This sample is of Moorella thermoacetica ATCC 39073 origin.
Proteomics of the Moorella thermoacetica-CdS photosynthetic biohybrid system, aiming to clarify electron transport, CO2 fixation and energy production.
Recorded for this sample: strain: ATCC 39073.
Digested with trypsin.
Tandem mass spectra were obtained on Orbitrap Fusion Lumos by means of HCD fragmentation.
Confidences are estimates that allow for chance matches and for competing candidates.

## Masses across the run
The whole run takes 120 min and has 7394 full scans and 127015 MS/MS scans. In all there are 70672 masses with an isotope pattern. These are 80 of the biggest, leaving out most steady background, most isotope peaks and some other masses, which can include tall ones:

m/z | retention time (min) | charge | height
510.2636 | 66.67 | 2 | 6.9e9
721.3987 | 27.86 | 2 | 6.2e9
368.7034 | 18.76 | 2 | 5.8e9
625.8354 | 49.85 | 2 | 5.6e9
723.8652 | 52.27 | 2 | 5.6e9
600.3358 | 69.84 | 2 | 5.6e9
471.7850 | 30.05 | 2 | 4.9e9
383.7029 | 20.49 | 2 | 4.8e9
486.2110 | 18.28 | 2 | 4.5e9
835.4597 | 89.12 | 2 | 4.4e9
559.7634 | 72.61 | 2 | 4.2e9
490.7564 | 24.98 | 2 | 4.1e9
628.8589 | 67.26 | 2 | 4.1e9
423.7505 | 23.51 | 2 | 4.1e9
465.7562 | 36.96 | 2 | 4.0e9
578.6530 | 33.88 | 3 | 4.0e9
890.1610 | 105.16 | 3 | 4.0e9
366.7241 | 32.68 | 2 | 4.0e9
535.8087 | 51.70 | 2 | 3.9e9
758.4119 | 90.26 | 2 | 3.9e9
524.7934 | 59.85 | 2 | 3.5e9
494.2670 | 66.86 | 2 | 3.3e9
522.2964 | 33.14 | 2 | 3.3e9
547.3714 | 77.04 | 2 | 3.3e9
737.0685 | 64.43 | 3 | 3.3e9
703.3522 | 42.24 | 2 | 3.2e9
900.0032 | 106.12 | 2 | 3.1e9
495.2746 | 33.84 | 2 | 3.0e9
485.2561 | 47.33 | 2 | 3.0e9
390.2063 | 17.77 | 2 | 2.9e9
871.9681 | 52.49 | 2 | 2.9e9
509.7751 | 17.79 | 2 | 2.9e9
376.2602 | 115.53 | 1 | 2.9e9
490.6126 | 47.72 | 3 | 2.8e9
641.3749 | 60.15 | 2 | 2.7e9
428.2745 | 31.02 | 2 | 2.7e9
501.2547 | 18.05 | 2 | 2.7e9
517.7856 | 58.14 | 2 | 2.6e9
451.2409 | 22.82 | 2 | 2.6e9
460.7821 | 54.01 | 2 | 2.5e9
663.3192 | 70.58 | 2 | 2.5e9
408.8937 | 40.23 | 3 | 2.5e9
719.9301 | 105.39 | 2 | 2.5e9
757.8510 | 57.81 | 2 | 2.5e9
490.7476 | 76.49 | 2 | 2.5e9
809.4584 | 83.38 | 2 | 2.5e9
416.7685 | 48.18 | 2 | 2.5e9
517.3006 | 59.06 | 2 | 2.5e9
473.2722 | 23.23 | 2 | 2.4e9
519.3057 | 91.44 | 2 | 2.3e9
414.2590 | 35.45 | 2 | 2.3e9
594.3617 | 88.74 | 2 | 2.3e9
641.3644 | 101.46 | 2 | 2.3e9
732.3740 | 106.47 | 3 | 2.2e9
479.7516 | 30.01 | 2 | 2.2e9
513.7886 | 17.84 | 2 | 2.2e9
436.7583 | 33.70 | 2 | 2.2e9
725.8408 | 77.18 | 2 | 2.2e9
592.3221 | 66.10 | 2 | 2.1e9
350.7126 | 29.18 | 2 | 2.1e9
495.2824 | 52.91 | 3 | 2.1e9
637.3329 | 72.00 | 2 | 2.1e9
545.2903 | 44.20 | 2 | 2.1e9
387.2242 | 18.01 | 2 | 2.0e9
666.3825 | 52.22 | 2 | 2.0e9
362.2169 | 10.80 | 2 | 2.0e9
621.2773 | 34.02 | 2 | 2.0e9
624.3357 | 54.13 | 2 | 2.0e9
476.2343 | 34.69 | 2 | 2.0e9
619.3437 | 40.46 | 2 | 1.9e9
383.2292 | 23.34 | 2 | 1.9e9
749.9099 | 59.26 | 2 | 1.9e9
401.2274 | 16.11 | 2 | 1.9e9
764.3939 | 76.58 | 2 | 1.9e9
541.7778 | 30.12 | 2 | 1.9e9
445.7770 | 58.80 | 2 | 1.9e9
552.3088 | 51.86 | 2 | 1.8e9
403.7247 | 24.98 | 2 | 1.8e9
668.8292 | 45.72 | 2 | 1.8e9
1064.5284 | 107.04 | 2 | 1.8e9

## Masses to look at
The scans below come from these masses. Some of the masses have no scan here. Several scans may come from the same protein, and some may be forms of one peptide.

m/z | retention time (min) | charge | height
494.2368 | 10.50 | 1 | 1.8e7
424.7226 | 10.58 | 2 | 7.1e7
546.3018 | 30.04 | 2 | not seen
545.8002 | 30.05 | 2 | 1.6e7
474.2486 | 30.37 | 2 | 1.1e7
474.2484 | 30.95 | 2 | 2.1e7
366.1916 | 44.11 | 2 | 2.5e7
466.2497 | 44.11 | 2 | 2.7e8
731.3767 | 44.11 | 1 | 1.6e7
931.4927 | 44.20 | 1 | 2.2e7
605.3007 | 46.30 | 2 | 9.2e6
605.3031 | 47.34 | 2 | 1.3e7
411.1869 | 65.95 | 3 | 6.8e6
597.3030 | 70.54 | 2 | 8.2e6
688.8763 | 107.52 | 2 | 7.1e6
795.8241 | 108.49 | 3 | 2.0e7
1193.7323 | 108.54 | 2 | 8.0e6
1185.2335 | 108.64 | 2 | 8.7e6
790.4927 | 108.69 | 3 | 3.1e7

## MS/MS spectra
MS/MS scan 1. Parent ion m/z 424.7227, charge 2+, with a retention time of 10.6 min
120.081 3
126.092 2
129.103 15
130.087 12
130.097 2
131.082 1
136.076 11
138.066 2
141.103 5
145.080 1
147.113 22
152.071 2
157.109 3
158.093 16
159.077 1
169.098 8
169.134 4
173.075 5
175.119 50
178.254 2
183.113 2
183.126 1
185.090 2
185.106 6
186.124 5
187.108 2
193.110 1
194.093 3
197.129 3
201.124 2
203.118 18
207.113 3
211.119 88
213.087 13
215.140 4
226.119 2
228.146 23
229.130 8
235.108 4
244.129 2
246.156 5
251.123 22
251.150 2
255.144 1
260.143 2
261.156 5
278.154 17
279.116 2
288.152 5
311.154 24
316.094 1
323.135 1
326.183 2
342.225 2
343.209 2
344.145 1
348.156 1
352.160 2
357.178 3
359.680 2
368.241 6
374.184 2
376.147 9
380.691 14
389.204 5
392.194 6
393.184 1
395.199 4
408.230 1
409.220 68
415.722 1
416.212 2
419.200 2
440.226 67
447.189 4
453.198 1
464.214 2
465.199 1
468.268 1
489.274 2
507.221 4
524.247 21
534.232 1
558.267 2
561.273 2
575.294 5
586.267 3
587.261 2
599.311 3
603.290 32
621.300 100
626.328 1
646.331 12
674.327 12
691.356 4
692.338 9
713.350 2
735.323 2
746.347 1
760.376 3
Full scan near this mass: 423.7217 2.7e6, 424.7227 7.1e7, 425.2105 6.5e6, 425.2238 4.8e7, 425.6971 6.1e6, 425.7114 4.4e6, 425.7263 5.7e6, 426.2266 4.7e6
Proposed sequence: ARPDYAR
Confidence: near certain, 99%
Also possible: none
Protein: Putative K(+)-stimulated pyrophosphate-energized sodium pump 1 (hppA1, Q2RIS7)
Identified fragments: immonium Y 136.076, y1-H2O+ 157.109, y1-NH3+ 158.093, y1+ 175.119, internal YA-CO 207.113, b2-NH3+ 211.119, internal PD 213.087, b2+ 228.146, y2-NH3+ 229.130, internal YA 235.108, y2+ 246.156, y5++ 311.154, y6-NH3++ 380.691, y6++ 389.204, y3-NH3+ 392.194, y3+ 409.220, p-H2O++ 415.722, p-NH3++ 416.212, b4+ 440.226, internal PDYA 447.189, y4-NH3+ 507.221, y4+ 524.247, a5+ 575.294, b5-NH3+ 586.267, b5+ 603.290, y5+ 621.300, a6+ 646.331, b6+ 674.327, y6-NH3+ 760.376

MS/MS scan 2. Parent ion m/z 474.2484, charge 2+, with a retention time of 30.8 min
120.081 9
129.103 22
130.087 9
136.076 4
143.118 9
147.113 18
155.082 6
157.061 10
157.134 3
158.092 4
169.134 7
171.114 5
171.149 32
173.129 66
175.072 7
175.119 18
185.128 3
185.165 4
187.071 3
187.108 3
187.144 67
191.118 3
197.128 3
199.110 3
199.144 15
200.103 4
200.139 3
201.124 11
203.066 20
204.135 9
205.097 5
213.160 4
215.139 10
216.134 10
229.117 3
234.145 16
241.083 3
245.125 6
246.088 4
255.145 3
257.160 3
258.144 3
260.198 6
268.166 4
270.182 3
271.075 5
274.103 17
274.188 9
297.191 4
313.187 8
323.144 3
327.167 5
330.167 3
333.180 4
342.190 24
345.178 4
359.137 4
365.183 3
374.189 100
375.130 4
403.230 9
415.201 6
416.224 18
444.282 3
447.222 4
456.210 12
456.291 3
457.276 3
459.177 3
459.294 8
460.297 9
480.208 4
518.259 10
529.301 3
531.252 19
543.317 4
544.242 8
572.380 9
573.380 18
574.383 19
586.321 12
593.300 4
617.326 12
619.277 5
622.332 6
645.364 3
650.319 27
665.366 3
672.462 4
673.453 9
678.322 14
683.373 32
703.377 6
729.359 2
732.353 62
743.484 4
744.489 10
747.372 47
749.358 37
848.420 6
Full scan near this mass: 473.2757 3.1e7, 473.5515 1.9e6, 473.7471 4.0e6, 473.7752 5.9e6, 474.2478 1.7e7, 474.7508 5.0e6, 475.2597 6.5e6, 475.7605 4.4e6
Proposed sequence: SIPGLM(+15.99)EGK
Confidence: near certain, 99%
Also possible: none
Protein: Putative K(+)-stimulated pyrophosphate-energized sodium pump 1 (hppA1, Q2RIS7)
Identified fragments: y1-H2O+ 129.103, y1-NH3+ 130.087, y1+ 147.113, a2+ 173.129, y2-NH3+ 187.108, b2+ 201.124, y2+ 204.135, internal IPG 268.166, a3+ 270.182, y3+ 333.180, y7-CH4SO++ 342.190, y7-H2O++ 365.183, y7++ 374.189, internal PGLM(+15.99) 415.201, y4+ 480.208, y5-CH4SO+ 529.301, internal PGLM(+15.99)E 544.242, y6-CH4SO+ 586.321, y5+ 593.300, y6+ 650.319, y7-CH4SO+ 683.373, y7-H2O+ 729.359, y7+ 747.372
Apparently also in the isolation window: TIDVDEVR (2+), giving y1+ 175.119, b2+ 215.139, y2+ 274.188, b3+ 330.167, y3+ 403.230, y4+ 518.259, y5+ 617.326, y6+ 732.353

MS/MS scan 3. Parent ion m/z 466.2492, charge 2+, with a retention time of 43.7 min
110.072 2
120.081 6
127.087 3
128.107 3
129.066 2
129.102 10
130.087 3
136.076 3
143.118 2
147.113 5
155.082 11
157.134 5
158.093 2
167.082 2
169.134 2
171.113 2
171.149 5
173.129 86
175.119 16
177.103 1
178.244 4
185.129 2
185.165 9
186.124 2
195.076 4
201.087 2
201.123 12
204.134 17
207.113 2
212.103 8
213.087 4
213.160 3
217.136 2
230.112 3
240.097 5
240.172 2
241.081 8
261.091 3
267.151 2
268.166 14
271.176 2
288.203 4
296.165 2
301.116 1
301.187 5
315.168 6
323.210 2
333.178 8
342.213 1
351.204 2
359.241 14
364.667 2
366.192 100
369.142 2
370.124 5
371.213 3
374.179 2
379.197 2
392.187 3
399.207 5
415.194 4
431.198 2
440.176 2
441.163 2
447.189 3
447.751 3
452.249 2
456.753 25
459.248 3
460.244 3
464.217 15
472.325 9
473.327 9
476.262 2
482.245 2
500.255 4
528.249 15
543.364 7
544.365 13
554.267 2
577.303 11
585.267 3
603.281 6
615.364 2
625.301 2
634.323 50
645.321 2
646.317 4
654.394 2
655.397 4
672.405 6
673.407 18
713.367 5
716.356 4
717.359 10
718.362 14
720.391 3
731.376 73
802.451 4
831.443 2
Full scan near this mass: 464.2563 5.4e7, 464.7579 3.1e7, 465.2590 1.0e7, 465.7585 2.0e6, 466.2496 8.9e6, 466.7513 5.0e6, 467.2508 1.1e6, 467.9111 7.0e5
Against scan 2, this peptide measures about 16.00 Da lighter. Shared peaks include that scan's b2+, y1+, y2+ and y3+. Moved by the same mass, divided by the ion's charge: scan 2's y4+ to 464.217, y5+ to 577.303, y6+ to 634.323, y7+ to 731.376, y7++ to 366.192.
Proposed sequence: SIPGLMEGK
Confidence: near certain, 99%
Also possible: none
Protein: Putative K(+)-stimulated pyrophosphate-energized sodium pump 1 (hppA1, Q2RIS7)
Identified fragments: internal PG-CO 127.087, y1-H2O+ 129.102, y1-NH3+ 130.087, internal GL-CO 143.118, y1+ 147.113, internal PG 155.082, internal GL 171.113, a2+ 173.129, y2-H2O+ 186.124, b2+ 201.123, y2+ 204.134, internal ME 261.091, internal IPG 268.166, y3-H2O+ 315.168, y3+ 333.178, y7++ 366.192, internal PGLM 399.207, internal GLME 431.198, y4-NH3+ 447.189, y4+ 464.217, internal PGLME 528.249, y5+ 577.303, internal PGLMEG 585.267, y6+ 634.323, y7-H2O+ 713.367, y7+ 731.376

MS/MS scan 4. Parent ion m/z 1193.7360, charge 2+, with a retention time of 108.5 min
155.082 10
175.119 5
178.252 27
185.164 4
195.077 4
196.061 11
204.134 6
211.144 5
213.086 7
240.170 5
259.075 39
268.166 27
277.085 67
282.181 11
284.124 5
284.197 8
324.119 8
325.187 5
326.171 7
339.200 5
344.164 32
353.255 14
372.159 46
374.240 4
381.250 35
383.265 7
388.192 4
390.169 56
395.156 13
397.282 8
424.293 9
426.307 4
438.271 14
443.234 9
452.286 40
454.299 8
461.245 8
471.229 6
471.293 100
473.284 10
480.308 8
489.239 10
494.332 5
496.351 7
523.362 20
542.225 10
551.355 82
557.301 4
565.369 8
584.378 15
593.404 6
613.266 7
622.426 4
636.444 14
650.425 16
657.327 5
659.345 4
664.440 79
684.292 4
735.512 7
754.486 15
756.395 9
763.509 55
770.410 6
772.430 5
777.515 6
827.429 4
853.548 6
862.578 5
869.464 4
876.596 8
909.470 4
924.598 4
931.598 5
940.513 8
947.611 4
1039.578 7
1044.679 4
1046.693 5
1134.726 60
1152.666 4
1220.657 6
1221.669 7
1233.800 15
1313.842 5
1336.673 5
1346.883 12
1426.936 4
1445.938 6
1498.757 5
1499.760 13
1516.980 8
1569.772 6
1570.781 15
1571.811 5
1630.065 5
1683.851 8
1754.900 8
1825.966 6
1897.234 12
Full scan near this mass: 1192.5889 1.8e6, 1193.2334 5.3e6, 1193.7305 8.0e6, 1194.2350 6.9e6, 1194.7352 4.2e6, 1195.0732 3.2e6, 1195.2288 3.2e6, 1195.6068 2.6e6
Proposed sequence: EM(+15.99)IVPGLLAVLVPLAVGLIPGLGK selected as M+1
Confidence: near certain, 99%
Also possible: none
Protein: Putative K(+)-stimulated pyrophosphate-energized sodium pump 1 (hppA1, Q2RIS7)
Identified fragments: y2+ 204.134, b2-CH4SO+ 213.086, b2-H2O+ 259.075, internal PGL 268.166, b2+ 277.085, internal PLA 282.181, internal GLL 284.197, internal PGLG 325.187, b3-CH4SO+ 326.171, b3-H2O+ 372.159, y4+ 374.240, internal PGLL 381.250, internal AVLV 383.265, b3+ 390.169, internal LLAV 397.282, internal PLAVG 438.271, internal PGLLA 452.286, a4+ 461.245, b4-H2O+ 471.229, y5+ 471.293, b4+ 489.239, internal PGLLAV 551.355, y6+ 584.378, y8+ 754.486, b7+ 756.395, y9+ 853.548, y10+ 924.598, b9+ 940.513, b10+ 1039.578, y22-NH3++ 1046.693, y12+ 1134.726, b11+ 1152.666, y13+ 1233.800, y14+ 1346.883, y15+ 1445.938, y16+ 1516.980, y17+ 1630.065, y20+ 1897.234

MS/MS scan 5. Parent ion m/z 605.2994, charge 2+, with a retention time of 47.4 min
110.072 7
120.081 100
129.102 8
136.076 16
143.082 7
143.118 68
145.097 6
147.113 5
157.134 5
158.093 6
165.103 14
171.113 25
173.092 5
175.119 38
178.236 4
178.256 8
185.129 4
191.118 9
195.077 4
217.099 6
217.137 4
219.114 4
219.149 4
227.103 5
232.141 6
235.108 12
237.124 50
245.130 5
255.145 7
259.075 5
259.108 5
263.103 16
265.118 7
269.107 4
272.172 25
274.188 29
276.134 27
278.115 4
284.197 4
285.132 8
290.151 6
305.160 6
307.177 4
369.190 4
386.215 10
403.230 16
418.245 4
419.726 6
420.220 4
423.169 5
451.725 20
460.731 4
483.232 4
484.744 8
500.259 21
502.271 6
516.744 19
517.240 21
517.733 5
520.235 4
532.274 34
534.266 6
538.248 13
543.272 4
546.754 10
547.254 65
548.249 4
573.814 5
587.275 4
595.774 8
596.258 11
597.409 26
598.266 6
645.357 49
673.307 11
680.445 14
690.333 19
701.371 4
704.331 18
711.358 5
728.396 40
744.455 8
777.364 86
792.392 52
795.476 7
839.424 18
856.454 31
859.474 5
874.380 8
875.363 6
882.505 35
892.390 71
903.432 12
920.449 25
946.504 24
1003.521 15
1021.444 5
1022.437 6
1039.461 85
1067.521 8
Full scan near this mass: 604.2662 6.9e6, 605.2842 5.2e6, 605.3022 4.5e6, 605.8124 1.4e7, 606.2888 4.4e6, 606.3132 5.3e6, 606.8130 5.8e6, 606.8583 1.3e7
Proposed sequence: AAFQM(+15.99)IEEVR
Confidence: near certain, 99%
Also possible: none
Protein: Putative K(+)-stimulated pyrophosphate-energized sodium pump 1 (hppA1, Q2RIS7)
Identified fragments: immonium F 120.081, b2+ 143.082, y1-NH3+ 158.093, y1+ 175.119, y2+ 274.188, b3+ 290.151, y3+ 403.230, internal FQM(+15.99) 423.169, y7-H2O++ 451.725, y7++ 460.731, y4+ 532.274, y8++ 534.266, y5+ 645.357, y6-CH4SO+ 728.396, y6+ 792.392, y7-CH4SO+ 856.454, y7-NH3+ 903.432, y7+ 920.449, y8-CH4SO+ 1003.521, y8+ 1067.521

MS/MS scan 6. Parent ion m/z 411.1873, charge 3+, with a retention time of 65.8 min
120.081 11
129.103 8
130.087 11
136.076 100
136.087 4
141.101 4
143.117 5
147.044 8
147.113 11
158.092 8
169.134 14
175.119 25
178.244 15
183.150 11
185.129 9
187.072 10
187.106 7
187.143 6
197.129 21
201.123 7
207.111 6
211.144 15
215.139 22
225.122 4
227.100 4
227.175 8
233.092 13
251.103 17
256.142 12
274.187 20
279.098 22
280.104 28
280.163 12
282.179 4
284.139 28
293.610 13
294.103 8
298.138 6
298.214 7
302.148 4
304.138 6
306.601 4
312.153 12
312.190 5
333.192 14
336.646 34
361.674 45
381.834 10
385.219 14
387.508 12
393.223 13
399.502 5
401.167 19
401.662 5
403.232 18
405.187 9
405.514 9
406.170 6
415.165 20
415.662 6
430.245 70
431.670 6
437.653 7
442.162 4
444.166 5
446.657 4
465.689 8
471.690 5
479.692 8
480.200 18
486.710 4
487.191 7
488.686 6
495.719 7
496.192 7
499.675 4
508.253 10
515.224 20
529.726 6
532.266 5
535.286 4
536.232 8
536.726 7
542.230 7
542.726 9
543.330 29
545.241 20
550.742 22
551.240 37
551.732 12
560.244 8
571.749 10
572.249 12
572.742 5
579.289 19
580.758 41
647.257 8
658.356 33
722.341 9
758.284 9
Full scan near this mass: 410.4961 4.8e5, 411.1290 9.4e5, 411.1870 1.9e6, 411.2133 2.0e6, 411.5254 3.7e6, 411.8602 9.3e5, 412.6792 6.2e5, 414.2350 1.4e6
Relative to scan 5, the neutral mass is about 21.96 Da heavier. The peaks in common include scan 5's y1+, y2+ and y3+. Moved by the same mass, divided by the ion's charge: that scan's y8++ to 545.241.
Proposed sequence: AAFQMIEEVR, carrying a calcium ion in place of two protons (+37.947 Da) at an undetermined site
Confidence: very likely, 90%
Also possible: none
Protein: Putative K(+)-stimulated pyrophosphate-energized sodium pump 1 (hppA1, Q2RIS7)
Identified fragments: immonium F 120.081, y1-NH3+ 158.092, y1+ 175.119, y2+ 274.187, y3-H2O+ 385.219, y9+++ 387.508, y3+ 403.232, p-H2O+++ 405.187, p-NH3+++ 405.514, y8-H2O++ 536.232, y8-NH3++ 536.726, y8++ 545.241, y9-H2O++ 571.749, y9-NH3++ 572.249, y9++ 580.758

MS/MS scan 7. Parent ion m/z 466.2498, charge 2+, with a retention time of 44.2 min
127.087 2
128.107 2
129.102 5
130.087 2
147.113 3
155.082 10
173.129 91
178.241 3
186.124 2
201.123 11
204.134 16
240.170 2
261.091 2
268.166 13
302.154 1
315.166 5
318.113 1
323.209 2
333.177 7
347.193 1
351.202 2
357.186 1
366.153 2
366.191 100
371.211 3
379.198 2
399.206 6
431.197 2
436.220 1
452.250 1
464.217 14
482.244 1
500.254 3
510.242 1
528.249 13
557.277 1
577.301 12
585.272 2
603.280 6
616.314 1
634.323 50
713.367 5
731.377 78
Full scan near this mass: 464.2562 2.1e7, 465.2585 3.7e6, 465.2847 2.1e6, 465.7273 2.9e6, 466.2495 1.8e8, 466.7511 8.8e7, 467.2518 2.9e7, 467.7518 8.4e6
The same precursor as scan 3 and at about the same time. The peaks in common include that scan's y1+, y2+, y3+, y4+, y5+, y6+, y7+ and y7++.
Proposed sequence: SIPGLMEGK
Confidence: near certain, 99%
Also possible: none
Protein: Putative K(+)-stimulated pyrophosphate-energized sodium pump 1 (hppA1, Q2RIS7)
Identified fragments: internal PG-CO 127.087, y1-H2O+ 129.102, y1-NH3+ 130.087, y1+ 147.113, internal PG 155.082, a2+ 173.129, y2-H2O+ 186.124, b2+ 201.123, y2+ 204.134, internal ME 261.091, internal IPG 268.166, internal GLM 302.154, y3-H2O+ 315.166, internal MEG 318.113, y3+ 333.177, y7-H2O++ 357.186, y7++ 366.191, internal PGLM 399.206, internal GLME 431.197, y4+ 464.217, internal PGLME 528.249, y5+ 577.301, internal PGLMEG 585.272, y6-H2O+ 616.314, y6+ 634.323, y7-H2O+ 713.367, y7+ 731.377

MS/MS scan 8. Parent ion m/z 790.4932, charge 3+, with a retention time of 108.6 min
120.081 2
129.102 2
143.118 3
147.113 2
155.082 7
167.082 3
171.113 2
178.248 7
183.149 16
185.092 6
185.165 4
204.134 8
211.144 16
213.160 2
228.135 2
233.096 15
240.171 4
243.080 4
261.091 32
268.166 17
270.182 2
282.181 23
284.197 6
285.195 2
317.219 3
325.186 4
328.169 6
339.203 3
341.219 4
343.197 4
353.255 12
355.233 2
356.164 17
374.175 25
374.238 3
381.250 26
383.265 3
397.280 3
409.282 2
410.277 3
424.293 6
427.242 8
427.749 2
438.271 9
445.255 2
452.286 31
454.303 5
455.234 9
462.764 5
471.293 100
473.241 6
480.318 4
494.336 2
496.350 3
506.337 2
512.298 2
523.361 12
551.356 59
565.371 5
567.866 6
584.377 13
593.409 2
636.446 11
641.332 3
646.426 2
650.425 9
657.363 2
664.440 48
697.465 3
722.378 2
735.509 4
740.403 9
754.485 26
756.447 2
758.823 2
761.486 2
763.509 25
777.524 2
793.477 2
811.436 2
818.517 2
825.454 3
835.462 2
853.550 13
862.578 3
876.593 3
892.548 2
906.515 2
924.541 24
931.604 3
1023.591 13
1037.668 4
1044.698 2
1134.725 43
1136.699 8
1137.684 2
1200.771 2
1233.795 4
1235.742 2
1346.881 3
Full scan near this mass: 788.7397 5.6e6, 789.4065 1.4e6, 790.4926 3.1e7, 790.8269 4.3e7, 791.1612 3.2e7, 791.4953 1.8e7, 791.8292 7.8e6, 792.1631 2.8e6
Proposed sequence: EMIVPGLLAVLVPLAVGLIPGLGK
Confidence: near certain, 99%
Also possible: none
Protein: Putative K(+)-stimulated pyrophosphate-energized sodium pump 1 (hppA1, Q2RIS7)
Identified fragments: y1-H2O+ 129.102, internal GL-CO 143.118, y1+ 147.113, internal PG 155.082, internal GL 171.113, internal PL-CO 183.149, internal IV-CO 185.165, y2+ 204.134, internal PL 211.144, internal IV 213.160, internal AVG 228.135, a2+ 233.096, b2-H2O+ 243.080, b2+ 261.091, internal PGL 268.166, internal VGL 270.182, internal PLA 282.181, internal GLL 284.197, y3+ 317.219, internal PGLG 325.186, internal LAVG 341.219, internal GLLA 355.233, b3-H2O+ 356.164, b3+ 374.175, y4+ 374.238, internal PGLL 381.250, internal AVLV 383.265, internal LLAV 397.280, internal VLVP 409.282, internal PLAVG 438.271, internal PGLLA 452.286, b4-H2O+ 455.234, y5+ 471.293, b4+ 473.241, internal PGLLAV 551.356, y12++ 567.866, y6+ 584.377, y7+ 697.465, b7+ 740.403, y8+ 754.485, y9+ 853.550, b9-H2O+ 906.515, b10+ 1023.591, y11+ 1037.668, y12+ 1134.725, y13+ 1233.795, b12+ 1235.742, y14+ 1346.881

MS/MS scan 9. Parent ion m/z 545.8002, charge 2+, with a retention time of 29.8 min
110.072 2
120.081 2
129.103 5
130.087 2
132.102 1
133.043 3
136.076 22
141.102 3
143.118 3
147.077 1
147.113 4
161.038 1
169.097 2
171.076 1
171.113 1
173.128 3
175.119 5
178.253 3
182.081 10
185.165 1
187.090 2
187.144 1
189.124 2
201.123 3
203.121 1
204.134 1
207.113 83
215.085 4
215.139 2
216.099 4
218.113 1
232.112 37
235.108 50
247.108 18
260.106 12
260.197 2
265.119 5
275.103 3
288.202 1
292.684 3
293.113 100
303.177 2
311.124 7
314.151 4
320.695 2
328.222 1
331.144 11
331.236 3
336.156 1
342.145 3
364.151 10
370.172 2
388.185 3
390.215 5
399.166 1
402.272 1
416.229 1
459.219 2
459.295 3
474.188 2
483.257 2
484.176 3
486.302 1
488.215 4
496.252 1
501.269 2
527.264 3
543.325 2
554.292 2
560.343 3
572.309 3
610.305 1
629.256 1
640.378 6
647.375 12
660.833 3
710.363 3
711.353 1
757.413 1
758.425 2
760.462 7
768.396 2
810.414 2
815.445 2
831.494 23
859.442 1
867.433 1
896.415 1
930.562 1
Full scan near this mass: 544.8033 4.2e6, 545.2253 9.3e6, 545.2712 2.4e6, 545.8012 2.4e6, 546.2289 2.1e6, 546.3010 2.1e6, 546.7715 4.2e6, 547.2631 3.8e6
Proposed sequence: C(+57.02)VAISTGAAIK
Confidence: near certain, 99%
Also possible: none
Protein: Putative K(+)-stimulated pyrophosphate-energized sodium pump 1 (hppA1, Q2RIS7)
Identified fragments: y1-H2O+ 129.103, y1-NH3+ 130.087, a1+ 133.043, y1+ 147.113, a2+ 232.112, b2+ 260.106, y2+ 260.197, b3+ 331.144, y3+ 331.236, y4+ 402.272, y5+ 459.295, y6+ 560.343, y7+ 647.375, y8+ 760.462, y9+ 831.494, y10+ 930.562

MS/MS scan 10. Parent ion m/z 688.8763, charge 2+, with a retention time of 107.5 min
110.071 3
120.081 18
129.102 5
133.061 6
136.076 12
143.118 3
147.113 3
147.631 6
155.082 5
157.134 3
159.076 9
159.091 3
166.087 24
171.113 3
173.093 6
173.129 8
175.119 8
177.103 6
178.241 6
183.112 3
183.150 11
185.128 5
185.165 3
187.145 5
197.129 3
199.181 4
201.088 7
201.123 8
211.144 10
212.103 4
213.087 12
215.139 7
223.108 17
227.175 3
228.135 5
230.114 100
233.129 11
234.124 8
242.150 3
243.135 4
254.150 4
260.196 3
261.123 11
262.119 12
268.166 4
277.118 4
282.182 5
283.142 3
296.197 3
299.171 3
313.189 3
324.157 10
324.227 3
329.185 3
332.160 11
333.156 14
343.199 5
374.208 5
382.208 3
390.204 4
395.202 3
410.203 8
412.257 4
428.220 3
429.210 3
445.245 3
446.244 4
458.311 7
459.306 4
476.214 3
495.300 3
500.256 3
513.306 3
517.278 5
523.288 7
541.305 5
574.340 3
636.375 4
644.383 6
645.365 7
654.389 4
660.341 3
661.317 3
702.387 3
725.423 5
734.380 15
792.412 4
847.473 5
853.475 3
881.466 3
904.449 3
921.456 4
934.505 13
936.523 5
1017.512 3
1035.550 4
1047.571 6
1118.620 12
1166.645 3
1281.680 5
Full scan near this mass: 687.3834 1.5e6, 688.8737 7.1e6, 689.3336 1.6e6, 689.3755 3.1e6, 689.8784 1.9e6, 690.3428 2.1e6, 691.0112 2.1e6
Proposed sequence: EALGGLLAGATVTGF
Confidence: near certain, 99%
Also possible: none
Protein: Putative K(+)-stimulated pyrophosphate-energized sodium pump 1 (hppA1, Q2RIS7)
Identified fragments: immonium F 120.081, y1+ 166.087, a2+ 173.093, b2+ 201.088, y2+ 223.108, y3+ 324.157, b5-H2O+ 410.203, b5+ 428.220, a6+ 513.306, b6-H2O+ 523.288, b6+ 541.305, b7-H2O+ 636.375, b7+ 654.389, b8+ 725.423, b10+ 853.475, b11-H2O+ 936.523

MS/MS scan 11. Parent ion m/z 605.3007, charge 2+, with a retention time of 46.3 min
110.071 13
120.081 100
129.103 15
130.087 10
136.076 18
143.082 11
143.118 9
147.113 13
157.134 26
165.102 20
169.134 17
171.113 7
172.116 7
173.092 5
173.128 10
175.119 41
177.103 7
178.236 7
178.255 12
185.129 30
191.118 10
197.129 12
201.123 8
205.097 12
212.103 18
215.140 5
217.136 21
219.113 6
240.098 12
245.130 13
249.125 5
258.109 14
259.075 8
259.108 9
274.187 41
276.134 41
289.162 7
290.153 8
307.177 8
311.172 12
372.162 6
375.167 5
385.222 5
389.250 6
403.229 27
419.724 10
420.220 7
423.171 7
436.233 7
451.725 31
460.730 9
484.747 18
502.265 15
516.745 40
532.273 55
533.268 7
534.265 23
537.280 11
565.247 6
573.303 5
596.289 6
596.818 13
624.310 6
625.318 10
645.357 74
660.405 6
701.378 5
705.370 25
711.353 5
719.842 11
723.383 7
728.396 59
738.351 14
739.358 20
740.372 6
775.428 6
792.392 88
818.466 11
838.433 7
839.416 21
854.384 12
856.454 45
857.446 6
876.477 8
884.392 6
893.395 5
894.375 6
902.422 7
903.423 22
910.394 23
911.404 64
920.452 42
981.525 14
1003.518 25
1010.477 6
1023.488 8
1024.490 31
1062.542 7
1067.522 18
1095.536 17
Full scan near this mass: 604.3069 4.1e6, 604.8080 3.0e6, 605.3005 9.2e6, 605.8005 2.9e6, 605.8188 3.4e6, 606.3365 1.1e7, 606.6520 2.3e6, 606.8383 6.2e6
The same precursor as scan 5. Shared peaks include that scan's y3+, y4+, y5+, y6+, y7+, y7++, y8+ and y8++.
Proposed sequence: AAFQM(+15.99)IEEVR
Confidence: near certain, 99%
Also possible: none
Protein: Putative K(+)-stimulated pyrophosphate-energized sodium pump 1 (hppA1, Q2RIS7)
Identified fragments: immonium F 120.081, b2+ 143.082, y1+ 175.119, y2+ 274.187, b3+ 290.153, y3-H2O+ 385.222, y3+ 403.229, internal FQM(+15.99) 423.171, y7-H2O++ 451.725, y7++ 460.730, y8-CH4SO++ 502.265, y4+ 532.273, y8++ 534.265, b5+ 565.247, p-CH4SO++ 573.303, y5+ 645.357, y6-CH4SO+ 728.396, y6+ 792.392, y7-CH4SO+ 856.454, y7-NH3+ 903.423, y7+ 920.452, y8-CH4SO+ 1003.518, y8+ 1067.522

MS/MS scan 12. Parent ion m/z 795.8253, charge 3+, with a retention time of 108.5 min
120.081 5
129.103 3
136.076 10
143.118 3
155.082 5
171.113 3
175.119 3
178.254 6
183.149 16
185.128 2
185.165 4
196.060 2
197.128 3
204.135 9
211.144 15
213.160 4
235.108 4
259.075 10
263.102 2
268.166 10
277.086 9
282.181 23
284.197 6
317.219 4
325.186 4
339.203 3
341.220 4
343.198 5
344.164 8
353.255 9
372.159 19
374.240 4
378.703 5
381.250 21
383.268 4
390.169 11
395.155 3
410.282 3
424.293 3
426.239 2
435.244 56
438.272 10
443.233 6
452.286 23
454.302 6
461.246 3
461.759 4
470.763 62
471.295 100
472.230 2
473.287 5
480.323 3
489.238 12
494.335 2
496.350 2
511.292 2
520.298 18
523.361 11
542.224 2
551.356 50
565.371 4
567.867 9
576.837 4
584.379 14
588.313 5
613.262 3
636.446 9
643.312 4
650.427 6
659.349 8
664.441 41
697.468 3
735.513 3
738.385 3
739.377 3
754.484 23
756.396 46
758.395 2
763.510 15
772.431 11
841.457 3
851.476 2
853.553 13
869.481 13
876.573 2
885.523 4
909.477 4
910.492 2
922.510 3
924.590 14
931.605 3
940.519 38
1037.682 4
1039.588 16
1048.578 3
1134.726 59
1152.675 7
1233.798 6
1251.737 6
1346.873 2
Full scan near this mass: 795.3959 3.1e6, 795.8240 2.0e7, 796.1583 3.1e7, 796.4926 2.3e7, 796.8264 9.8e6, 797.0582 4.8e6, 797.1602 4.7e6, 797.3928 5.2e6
Compared with scan 8, this peptide measures about 16.00 Da heavier. Recurring here: scan 8's y7+, y8+, y9+, y11+, y12+, y12++, y13+ and y14+. Shifted by that mass: that scan's b2+ to 277.086, b3+ to 390.169, b4+ to 489.238, b7+ to 756.396, b10+ to 1039.588.
Proposed sequence: EM(+15.99)IVPGLLAVLVPLAVGLIPGLGK
Confidence: near certain, 98%
Also possible: none
Protein: Putative K(+)-stimulated pyrophosphate-energized sodium pump 1 (hppA1, Q2RIS7)
Identified fragments: y1-H2O+ 129.103, internal GL-CO 143.118, internal PG 155.082, internal GL 171.113, internal PL-CO 183.149, internal LA 185.128, internal IV-CO 185.165, internal VP 197.128, y2+ 204.135, internal PL 211.144, internal IV 213.160, b2-H2O+ 259.075, internal PGL 268.166, b2+ 277.086, internal PLA 282.181, internal GLL 284.197, y3+ 317.219, internal PGLG 325.186, internal LAVG 341.220, b3-H2O+ 372.159, y4+ 374.240, internal PGLL 381.250, internal AVLV 383.268, b3+ 390.169, internal PLAVG 438.272, internal PGLLA 452.286, a4+ 461.246, y5+ 471.295, b4+ 489.238, internal PGLLAV 551.356, y12++ 567.867, y6+ 584.379, b6+ 643.312, y7+ 697.468, b7-H2O+ 738.385, y8+ 754.484, b7+ 756.396, b8-H2O+ 851.476, y9+ 853.553, b8+ 869.481, b9-H2O+ 922.510, y10+ 924.590, b9+ 940.519, y11+ 1037.682, b10+ 1039.588, y12+ 1134.726, b11+ 1152.675, y13+ 1233.798, b12+ 1251.737, y14+ 1346.873
Apparently also in the isolation window: EPDAFAALAYDTAYLLADAINR (3+), giving y1+ 175.119, y4+ 473.287, y5+ 588.313, y6+ 659.349, y7+ 772.431, y8+ 885.523, y9+ 1048.578

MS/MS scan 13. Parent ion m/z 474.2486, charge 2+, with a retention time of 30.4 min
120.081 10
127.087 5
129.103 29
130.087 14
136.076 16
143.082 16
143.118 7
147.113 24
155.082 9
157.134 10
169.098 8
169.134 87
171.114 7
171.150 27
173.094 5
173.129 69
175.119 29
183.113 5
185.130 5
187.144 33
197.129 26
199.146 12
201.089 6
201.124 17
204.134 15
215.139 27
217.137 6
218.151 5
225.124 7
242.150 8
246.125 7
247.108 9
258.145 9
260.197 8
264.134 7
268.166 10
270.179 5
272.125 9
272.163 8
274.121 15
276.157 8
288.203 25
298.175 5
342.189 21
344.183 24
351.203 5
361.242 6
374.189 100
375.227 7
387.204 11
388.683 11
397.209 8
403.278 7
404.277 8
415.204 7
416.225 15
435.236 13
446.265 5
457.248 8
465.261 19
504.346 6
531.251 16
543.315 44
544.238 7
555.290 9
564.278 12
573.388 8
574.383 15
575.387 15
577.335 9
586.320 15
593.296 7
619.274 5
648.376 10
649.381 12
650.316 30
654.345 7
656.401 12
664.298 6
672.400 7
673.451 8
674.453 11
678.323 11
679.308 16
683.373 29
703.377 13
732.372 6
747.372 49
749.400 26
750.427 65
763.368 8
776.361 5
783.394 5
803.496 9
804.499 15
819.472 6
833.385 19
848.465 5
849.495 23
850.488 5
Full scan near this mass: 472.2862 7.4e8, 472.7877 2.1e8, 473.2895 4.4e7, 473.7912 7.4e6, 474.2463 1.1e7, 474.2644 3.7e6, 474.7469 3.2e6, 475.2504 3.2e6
The same precursor as scan 2 and at about the same time. The peaks in common include scan 2's b2+, y1+, y2+, y5+, y6+, y7+ and y7++.
Proposed sequence: SIPGLM(+15.99)EGK
Confidence: near certain, 99%
Also possible: none
Protein: Putative K(+)-stimulated pyrophosphate-energized sodium pump 1 (hppA1, Q2RIS7)
Identified fragments: y1-H2O+ 129.103, y1-NH3+ 130.087, y1+ 147.113, a2+ 173.129, b2-H2O+ 183.113, b2+ 201.124, y2+ 204.134, internal IPG 268.166, a3+ 270.179, b3+ 298.175, y7-CH4SO++ 342.189, y7++ 374.189, internal PGLM(+15.99) 415.204, y6-CH4SO+ 586.320, y5+ 593.296, y6+ 650.316, y7-CH4SO+ 683.373, y7+ 747.372
Apparently also in the isolation window: QYIPAVEK (2+), giving y2+ 276.157, y3+ 375.227, y4+ 446.265, y5+ 543.315, y6+ 656.401

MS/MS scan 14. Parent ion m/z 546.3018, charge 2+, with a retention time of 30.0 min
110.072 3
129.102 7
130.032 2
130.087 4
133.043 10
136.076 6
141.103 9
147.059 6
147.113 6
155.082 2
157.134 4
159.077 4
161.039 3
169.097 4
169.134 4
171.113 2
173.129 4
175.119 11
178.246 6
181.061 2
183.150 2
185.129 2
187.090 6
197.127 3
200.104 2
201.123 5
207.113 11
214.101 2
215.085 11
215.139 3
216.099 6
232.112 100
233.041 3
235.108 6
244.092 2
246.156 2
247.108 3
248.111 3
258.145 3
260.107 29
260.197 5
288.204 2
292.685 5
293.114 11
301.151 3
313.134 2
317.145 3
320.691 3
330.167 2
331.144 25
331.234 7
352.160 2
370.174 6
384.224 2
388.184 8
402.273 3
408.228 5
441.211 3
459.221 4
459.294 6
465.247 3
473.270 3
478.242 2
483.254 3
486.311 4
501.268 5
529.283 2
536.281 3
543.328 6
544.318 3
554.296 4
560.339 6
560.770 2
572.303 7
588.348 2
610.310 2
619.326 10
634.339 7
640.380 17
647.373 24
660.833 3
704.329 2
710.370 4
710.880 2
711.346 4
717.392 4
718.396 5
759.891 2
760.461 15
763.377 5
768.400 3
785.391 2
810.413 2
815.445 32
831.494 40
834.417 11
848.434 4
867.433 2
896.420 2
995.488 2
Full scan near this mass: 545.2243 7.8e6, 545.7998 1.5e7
Proposed sequence: C(+57.02)VAISTGAAIK selected as M+1
Confidence: near certain, 99%
Also possible: none
Protein: Putative K(+)-stimulated pyrophosphate-energized sodium pump 1 (hppA1, Q2RIS7)
Identified fragments: y1-H2O+ 129.102, y1-NH3+ 130.087, a1+ 133.043, y1+ 147.113, internal AI-CO 157.134, internal TG 159.077, internal VA 171.113, internal IS-CO 173.129, internal AI 185.129, internal GAA 200.104, internal IS 201.123, a2+ 232.112, b2+ 260.107, y2+ 260.197, internal TGAA 301.151, b3-H2O+ 313.134, internal STGA 317.145, b3+ 331.144, y3+ 331.234, y4+ 402.273, y5+ 459.294, y6+ 560.339, y7+ 647.373, y8+ 760.461, y9+ 831.494

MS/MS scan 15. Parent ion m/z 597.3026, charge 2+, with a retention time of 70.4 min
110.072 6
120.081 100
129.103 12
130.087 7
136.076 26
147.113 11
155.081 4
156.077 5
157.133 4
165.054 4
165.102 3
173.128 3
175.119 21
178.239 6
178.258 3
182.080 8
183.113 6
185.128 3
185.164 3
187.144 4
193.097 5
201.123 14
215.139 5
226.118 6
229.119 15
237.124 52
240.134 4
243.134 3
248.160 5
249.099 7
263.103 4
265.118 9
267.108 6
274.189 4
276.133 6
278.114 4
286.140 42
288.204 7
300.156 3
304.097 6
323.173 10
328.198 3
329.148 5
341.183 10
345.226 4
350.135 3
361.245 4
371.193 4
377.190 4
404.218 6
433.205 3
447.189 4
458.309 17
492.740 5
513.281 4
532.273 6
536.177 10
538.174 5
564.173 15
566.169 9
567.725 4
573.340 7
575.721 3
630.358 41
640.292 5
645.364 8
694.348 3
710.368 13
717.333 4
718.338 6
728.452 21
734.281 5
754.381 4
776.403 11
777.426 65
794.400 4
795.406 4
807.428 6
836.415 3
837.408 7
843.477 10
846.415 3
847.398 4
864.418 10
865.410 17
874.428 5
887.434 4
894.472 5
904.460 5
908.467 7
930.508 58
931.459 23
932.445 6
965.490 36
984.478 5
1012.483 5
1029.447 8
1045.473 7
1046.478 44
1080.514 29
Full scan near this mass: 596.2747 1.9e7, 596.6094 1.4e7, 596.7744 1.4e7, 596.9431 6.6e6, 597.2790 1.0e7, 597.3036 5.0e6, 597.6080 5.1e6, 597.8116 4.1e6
Against scan 5, this peptide measures about 15.99 Da lighter. The peaks in common include that scan's y1+, y2+, y4+ and y5+. Shifted by that mass: that scan's y6+ to 776.403, y7+ to 904.460.
Proposed sequence: AAFQMIEEVR
Confidence: very likely, 90%
Also possible: none
Protein: Putative K(+)-stimulated pyrophosphate-energized sodium pump 1 (hppA1, Q2RIS7)
Identified fragments: immonium F 120.081, y1+ 175.119, y2+ 274.189, y4+ 532.273, y5+ 645.364, y6+ 776.403, y7-NH3+ 887.434, y7+ 904.460

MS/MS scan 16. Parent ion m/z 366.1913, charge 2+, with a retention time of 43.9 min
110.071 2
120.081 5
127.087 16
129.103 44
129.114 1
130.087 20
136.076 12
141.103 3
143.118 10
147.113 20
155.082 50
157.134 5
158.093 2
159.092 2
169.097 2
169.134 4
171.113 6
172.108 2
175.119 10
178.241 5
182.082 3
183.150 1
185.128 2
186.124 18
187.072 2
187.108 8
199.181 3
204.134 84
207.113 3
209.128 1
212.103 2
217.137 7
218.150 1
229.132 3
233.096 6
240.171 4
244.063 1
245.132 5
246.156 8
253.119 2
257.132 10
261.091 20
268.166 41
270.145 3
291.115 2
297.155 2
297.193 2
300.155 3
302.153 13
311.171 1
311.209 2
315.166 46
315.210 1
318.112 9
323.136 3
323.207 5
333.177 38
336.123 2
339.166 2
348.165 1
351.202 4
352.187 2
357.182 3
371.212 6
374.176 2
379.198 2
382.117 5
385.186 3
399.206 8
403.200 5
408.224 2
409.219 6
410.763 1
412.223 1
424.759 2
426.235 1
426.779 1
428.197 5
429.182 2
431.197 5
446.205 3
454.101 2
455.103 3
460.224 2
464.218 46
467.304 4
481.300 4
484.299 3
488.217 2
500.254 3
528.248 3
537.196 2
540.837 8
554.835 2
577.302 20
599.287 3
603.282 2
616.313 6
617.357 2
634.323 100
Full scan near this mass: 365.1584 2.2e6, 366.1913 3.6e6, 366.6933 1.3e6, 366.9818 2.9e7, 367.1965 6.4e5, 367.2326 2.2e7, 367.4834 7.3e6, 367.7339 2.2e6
Against scan 3, this peptide measures about 200.12 Da lighter. The two peak together, so the shorter may have broken off the longer in the ion source. Recurring here: scan 3's y1+, y2+, y3+, y4+, y5+ and y6+.
Proposed sequence: PGLMEGK
Confidence: near certain, 99%
Also possible: none
Protein: Putative K(+)-stimulated pyrophosphate-energized sodium pump 1 (hppA1, Q2RIS7)
Identified fragments: a2+ 127.087, y1-H2O+ 129.103, y1-NH3+ 130.087, internal GL-CO 143.118, y1+ 147.113, b2+ 155.082, internal GL 171.113, y2-H2O+ 186.124, internal EG 187.072, y2-NH3+ 187.108, y2+ 204.134, internal LM-CO 217.137, internal ME-CO 233.096, a3+ 240.171, internal LM 245.132, internal ME 261.091, b3+ 268.166, internal GLM 302.153, y3-H2O+ 315.166, internal MEG 318.112, y3+ 333.177, a4+ 371.212, internal LME 374.176, b4+ 399.206, internal GLME 431.197, y4-H2O+ 446.205, y4+ 464.218, a5+ 500.254, b5+ 528.248, y5+ 577.302, y6-H2O+ 616.313, y6+ 634.323

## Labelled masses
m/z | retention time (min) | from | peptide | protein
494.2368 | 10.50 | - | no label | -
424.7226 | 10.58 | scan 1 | ARPDYAR | hppA1
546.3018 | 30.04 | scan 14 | C(+57.02)VAISTGAAIK selected as M+1 | hppA1
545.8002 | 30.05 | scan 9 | C(+57.02)VAISTGAAIK | hppA1
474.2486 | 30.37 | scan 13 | SIPGLM(+15.99)EGK | hppA1
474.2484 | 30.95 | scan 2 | SIPGLM(+15.99)EGK | hppA1
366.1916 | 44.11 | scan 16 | PGLMEGK | hppA1
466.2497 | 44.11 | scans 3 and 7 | SIPGLMEGK | hppA1
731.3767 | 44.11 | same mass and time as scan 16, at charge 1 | PGLMEGK | hppA1
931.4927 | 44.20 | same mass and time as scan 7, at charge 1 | SIPGLMEGK | hppA1
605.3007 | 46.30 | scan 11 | AAFQM(+15.99)IEEVR | hppA1
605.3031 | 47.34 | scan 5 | AAFQM(+15.99)IEEVR | hppA1
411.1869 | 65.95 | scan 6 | AAFQMIEEVR plus a calcium ion in place of two protons (+37.947 Da), site not determined | hppA1
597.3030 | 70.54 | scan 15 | AAFQMIEEVR | hppA1
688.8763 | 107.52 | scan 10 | EALGGLLAGATVTGF | hppA1
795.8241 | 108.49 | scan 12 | EM(+15.99)IVPGLLAVLVPLAVGLIPGLGK | hppA1
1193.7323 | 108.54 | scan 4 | EM(+15.99)IVPGLLAVLVPLAVGLIPGLGK selected as M+1 | hppA1
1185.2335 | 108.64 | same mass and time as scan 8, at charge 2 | EMIVPGLLAVLVPLAVGLIPGLGK | hppA1
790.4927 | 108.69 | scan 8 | EMIVPGLLAVLVPLAVGLIPGLGK | hppA1

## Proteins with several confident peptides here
- Scans 1, 2, 3, 4, 5, 6, 7, 8, 9, 10, 11, 12, 13, 14, 15 and 16: 7 peptides of Putative K(+)-stimulated pyrophosphate-energized sodium pump 1 (hppA1, Q2RIS7). These scans cover residues 518-527 and 532-597 of its 672 residues.